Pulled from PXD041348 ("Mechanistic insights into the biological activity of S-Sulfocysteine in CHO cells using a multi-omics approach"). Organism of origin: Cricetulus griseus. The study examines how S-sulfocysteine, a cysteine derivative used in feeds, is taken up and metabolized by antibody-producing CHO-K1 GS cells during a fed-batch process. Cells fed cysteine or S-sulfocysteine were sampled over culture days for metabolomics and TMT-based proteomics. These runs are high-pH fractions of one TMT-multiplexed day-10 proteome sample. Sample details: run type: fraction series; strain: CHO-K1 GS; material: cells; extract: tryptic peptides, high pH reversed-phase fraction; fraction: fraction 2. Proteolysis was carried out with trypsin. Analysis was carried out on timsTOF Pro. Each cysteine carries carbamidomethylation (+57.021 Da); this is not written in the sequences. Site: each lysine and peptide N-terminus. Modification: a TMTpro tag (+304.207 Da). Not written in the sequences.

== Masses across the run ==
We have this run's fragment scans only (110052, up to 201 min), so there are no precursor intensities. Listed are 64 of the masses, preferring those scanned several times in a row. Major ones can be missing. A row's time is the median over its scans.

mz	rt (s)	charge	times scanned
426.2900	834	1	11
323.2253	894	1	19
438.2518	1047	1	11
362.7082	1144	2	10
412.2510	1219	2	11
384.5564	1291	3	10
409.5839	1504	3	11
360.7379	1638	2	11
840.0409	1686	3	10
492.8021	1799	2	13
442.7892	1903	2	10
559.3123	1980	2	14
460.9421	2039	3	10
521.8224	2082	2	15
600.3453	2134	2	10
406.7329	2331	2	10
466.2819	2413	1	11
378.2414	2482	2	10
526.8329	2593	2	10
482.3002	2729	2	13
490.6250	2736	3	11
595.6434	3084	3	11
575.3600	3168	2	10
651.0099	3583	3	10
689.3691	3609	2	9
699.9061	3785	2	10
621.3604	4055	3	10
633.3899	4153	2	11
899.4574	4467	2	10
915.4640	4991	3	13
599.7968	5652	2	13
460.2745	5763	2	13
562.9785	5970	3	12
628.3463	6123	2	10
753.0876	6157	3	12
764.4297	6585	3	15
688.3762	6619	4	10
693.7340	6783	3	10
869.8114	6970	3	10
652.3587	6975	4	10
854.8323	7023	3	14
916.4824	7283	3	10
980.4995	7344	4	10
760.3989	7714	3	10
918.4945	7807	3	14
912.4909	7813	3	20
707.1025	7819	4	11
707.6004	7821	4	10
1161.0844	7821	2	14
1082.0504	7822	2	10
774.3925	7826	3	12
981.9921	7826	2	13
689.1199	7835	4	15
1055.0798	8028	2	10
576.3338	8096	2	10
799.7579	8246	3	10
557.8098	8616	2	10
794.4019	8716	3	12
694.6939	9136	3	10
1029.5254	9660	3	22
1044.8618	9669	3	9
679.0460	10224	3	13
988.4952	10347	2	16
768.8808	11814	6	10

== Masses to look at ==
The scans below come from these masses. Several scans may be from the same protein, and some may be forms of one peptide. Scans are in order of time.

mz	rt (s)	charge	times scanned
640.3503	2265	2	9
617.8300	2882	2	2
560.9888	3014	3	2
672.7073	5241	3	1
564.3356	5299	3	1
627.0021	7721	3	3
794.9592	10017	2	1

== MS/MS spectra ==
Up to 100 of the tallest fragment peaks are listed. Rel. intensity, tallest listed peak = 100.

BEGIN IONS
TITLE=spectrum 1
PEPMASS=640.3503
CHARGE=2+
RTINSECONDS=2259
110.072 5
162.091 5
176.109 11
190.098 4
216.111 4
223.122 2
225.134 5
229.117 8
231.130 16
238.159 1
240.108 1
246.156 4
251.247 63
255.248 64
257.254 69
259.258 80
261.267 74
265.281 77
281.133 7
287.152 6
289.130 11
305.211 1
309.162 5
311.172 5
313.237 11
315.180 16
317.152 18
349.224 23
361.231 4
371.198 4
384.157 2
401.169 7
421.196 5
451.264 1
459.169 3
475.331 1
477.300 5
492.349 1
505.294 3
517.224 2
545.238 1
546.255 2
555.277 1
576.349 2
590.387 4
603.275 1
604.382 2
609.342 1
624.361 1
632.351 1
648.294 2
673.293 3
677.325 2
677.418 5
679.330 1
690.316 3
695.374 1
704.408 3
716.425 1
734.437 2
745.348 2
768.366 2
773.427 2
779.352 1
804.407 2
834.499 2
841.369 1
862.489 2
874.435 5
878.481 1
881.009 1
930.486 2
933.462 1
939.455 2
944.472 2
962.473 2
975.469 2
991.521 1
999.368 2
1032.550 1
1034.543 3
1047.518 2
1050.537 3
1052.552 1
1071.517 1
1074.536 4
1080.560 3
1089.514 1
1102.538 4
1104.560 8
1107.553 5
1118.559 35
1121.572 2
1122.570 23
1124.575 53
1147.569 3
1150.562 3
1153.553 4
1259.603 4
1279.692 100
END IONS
Top hit: TALSGQQDR - strong
Marked peaks:
b2 477.300
y4 546.255
b3 590.387
y5 603.275
y6-NH3 673.293
b4 677.418
y6 690.316
b5-H2O 716.425
b5 734.437
a6 834.499
b6 862.489
y8 874.435
parent 1279.692

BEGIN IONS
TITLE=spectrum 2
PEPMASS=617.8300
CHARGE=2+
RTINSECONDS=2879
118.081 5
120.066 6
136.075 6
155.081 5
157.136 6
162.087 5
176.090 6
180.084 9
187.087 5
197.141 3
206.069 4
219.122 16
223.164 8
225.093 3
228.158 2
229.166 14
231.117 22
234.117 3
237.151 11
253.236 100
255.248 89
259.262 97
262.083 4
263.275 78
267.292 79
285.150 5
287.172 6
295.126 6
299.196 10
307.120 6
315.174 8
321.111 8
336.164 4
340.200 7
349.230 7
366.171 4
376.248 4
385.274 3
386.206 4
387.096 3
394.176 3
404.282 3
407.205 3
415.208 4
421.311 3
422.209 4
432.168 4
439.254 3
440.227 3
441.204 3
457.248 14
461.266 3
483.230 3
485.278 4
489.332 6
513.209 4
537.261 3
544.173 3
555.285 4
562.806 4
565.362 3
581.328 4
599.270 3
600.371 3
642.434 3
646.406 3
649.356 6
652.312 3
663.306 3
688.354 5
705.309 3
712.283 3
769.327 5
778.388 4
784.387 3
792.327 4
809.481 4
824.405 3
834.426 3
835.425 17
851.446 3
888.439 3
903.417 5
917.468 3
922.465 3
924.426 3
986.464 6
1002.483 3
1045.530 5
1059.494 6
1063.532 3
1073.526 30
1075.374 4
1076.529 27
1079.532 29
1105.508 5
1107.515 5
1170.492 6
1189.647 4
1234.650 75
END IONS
Top hit: ALCEGPQR - strong
Marked peaks:
b1 376.248
y4 457.248
b2 489.332
b3 649.356
b5 835.425
parent 1234.650

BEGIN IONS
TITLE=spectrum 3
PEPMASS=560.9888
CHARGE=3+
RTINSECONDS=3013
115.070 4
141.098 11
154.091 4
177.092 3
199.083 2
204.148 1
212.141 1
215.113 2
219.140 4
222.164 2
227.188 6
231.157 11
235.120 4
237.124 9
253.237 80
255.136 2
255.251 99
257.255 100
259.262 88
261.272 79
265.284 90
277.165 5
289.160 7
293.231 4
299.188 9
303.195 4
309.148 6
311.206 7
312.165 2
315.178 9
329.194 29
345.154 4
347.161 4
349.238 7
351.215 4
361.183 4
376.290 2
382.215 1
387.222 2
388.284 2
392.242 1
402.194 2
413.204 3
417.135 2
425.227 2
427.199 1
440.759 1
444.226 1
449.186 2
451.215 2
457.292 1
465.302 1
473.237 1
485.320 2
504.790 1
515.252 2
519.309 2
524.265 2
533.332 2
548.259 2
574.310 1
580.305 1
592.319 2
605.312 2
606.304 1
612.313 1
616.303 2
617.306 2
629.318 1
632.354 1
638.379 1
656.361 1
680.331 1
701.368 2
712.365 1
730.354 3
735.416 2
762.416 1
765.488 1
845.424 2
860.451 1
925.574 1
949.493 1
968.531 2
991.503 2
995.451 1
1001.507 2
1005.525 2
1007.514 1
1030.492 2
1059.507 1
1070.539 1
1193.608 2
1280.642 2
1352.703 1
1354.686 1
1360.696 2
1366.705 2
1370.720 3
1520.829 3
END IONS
Top hit: VDKNTADGPR - strong
Marked peaks:
y3-NH3 312.165
y3 329.194
a1 376.290
y4-NH3 427.199
y4 444.226
y5 515.252
b2 519.309
b4²⁺ 533.332
y6 616.303
y7 730.354

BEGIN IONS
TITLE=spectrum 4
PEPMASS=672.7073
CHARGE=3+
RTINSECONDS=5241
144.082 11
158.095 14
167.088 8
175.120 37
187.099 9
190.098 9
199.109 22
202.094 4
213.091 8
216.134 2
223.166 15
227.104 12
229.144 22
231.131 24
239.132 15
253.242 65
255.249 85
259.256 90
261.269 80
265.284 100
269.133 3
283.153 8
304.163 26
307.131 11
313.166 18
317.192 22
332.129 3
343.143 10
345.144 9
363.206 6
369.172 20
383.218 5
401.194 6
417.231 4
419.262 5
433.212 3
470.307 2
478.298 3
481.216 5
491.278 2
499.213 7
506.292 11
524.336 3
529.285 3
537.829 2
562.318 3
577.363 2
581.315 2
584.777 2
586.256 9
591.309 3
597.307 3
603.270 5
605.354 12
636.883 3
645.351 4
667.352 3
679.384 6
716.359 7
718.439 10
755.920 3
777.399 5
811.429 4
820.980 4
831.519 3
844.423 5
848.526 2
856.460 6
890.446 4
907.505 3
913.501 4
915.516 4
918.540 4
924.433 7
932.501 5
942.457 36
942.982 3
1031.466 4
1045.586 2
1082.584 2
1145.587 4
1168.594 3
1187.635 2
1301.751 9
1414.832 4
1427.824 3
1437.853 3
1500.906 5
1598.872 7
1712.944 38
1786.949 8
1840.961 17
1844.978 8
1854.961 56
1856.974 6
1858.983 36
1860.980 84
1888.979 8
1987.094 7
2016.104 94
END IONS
Top hit: NSVLLSRPEISPDER - very strong
Marked peaks:
y1-NH3 158.095
y1 175.120
y2 304.163
b1 419.262
a2 478.298
y4-NH3 499.213
b2 506.292
b7²⁺ 537.829
a3 577.363
y10-NH3²⁺ 584.777
y5-NH3 586.256
y5 603.270
b3 605.354
y6 716.359
b4 718.439
y13²⁺ 755.920
b5 831.519
b6 918.540
y8-H2O 924.433
y8 942.457
b13 1712.944
parent 2016.104

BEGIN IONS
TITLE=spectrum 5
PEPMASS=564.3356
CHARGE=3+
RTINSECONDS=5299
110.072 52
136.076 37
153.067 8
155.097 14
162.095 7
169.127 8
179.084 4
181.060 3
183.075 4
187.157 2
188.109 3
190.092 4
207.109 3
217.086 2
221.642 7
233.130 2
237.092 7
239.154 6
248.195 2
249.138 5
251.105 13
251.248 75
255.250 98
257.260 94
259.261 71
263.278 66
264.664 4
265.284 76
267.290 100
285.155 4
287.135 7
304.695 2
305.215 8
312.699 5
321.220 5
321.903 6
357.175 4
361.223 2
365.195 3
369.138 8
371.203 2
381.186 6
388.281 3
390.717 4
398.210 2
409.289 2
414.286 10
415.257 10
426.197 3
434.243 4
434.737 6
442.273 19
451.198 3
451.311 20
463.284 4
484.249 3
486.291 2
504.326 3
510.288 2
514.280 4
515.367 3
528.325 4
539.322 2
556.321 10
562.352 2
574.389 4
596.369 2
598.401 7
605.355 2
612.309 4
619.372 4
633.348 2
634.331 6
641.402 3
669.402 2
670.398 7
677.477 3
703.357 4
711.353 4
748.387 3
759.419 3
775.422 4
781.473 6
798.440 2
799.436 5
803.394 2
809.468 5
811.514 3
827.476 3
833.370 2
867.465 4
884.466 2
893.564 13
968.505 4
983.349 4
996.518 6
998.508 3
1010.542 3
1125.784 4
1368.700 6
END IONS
Top hit: HNLESELIK - strong
Marked peaks:
immonium H 110.072
b1²⁺ 221.642
cleaved tag 305.215
b4-H2O²⁺ 390.717
a1 414.286
b5-H2O²⁺ 434.243
b1 442.273
y1 451.311
a2 528.325
b2 556.321
a3 641.402
b3 669.402
y3 677.477
b4 798.440
b5-H2O 867.465
y5 893.564
b6-H2O 996.518

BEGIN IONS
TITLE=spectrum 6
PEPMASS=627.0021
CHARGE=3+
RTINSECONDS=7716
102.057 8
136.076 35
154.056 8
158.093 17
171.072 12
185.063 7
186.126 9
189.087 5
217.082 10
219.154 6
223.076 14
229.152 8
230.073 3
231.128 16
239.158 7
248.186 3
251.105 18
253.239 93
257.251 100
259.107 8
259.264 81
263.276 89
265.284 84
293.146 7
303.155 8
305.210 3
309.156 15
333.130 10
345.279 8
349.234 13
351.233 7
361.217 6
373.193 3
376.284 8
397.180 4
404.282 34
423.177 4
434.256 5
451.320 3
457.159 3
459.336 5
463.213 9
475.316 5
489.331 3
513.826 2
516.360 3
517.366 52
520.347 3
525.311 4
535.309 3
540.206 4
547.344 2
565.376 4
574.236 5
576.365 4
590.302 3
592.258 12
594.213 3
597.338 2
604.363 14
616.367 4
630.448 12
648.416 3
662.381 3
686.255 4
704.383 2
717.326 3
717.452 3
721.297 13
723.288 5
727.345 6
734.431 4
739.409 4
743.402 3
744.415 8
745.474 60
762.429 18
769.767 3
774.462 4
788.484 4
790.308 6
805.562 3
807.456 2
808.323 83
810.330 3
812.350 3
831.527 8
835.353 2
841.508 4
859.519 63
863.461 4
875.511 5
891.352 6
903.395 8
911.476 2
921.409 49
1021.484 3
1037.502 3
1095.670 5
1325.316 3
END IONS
Top hit: VLLDNVLSEEQCR - very strong
Marked peaks:
y1-NH3 158.093
a1 376.284
b1 404.282
y3 463.213
b2 517.366
y4-H2O 574.236
y4 592.258
b3 630.448
y5 721.297
b4 745.474
y6-H2O 790.308
y6 808.323
a5 831.527
b5-H2O 841.508
b5 859.519
y7-H2O 903.395
y7 921.409

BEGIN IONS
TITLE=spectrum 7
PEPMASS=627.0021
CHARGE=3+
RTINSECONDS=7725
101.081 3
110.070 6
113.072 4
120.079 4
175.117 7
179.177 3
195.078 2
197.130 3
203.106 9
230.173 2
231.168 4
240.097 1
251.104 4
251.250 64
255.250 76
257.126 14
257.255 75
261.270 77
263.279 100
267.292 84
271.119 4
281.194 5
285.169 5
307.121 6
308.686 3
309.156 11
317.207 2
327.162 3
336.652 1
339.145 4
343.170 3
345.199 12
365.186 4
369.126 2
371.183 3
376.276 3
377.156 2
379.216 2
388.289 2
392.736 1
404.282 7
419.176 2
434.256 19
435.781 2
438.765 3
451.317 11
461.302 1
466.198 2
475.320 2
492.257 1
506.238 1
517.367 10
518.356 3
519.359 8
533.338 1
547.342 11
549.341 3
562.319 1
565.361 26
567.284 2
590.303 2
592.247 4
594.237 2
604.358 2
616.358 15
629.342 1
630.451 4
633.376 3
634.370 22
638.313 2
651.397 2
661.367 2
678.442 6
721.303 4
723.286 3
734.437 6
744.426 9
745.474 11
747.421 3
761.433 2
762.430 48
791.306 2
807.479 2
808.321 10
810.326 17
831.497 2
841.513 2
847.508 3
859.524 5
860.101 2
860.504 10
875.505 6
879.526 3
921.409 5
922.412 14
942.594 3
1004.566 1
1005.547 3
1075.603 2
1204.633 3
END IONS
The same precursor as scan 6 and at about the same time. Shared peaks include that scan's b2, b3, b4, b5, y4, y5, y6 and y7.
Top hit: VLLDNVLSEEQCR - strong
Marked peaks:
y1 175.117
b1 404.282
b2 517.367
y4 592.247
b3 630.451
y5 721.303
b4 745.474
y6-NH3 791.306
y6 808.321
b5-H2O 841.513
b5 859.524
y7 921.409

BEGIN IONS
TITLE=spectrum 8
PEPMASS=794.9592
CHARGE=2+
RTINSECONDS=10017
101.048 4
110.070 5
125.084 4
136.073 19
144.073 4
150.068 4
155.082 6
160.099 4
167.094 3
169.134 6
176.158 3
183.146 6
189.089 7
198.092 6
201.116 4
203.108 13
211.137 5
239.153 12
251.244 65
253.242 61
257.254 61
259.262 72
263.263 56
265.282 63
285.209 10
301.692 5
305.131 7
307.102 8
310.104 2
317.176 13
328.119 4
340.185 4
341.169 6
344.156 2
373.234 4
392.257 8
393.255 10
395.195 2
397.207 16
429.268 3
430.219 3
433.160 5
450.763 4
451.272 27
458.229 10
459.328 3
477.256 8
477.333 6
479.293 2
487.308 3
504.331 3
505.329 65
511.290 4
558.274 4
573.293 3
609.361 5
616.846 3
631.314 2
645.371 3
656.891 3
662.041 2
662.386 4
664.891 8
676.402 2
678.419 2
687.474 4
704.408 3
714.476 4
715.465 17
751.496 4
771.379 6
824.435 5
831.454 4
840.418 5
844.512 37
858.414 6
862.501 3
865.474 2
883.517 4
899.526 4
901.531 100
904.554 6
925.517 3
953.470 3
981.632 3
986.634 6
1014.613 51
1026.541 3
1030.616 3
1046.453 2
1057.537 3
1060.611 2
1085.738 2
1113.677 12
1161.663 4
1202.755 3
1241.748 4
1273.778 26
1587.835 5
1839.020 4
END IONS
Top hit: SIPLEGLVQSEL - very strong
Marked peaks:
int PLE 340.185
int PLEG 397.207
y4-H2O 458.229
a2 477.333
b2 505.329
y5-NH3 558.274
int PLEGLV 609.361
a4 687.474
b4 715.465
b5 844.512
b6-H2O 883.517
b6 901.531
b7 1014.613
b8 1113.677
b9 1241.748

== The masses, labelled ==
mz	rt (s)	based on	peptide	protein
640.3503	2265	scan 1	TALSGQQDR	P3h2
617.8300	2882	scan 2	ALCEGPQR	P3h2
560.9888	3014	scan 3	VDKNTADGPR	Farsa
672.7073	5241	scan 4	NSVLLSRPEISPDER	Sec24d
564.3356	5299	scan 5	HNLESELIK	P3h2
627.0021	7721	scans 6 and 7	VLLDNVLSEEQCR	P3h2
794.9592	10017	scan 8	SIPLEGLVQSEL	Farsa

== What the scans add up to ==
- Scans 1, 2, 5, 6 and 7: 4 peptides of procollagen-proline 3-dioxygenase (P3h2, A0A8C2MV81). These scans cover residues 245-252, 371-379, 461-473 and 559-567 of its 704 residues.
- Scans 3 and 8: 2 peptides of Phenylalanine--tRNA ligase alpha subunit (Farsa, G3HCX7). These scans cover residues 83-94 and 115-124 of its 508 residues.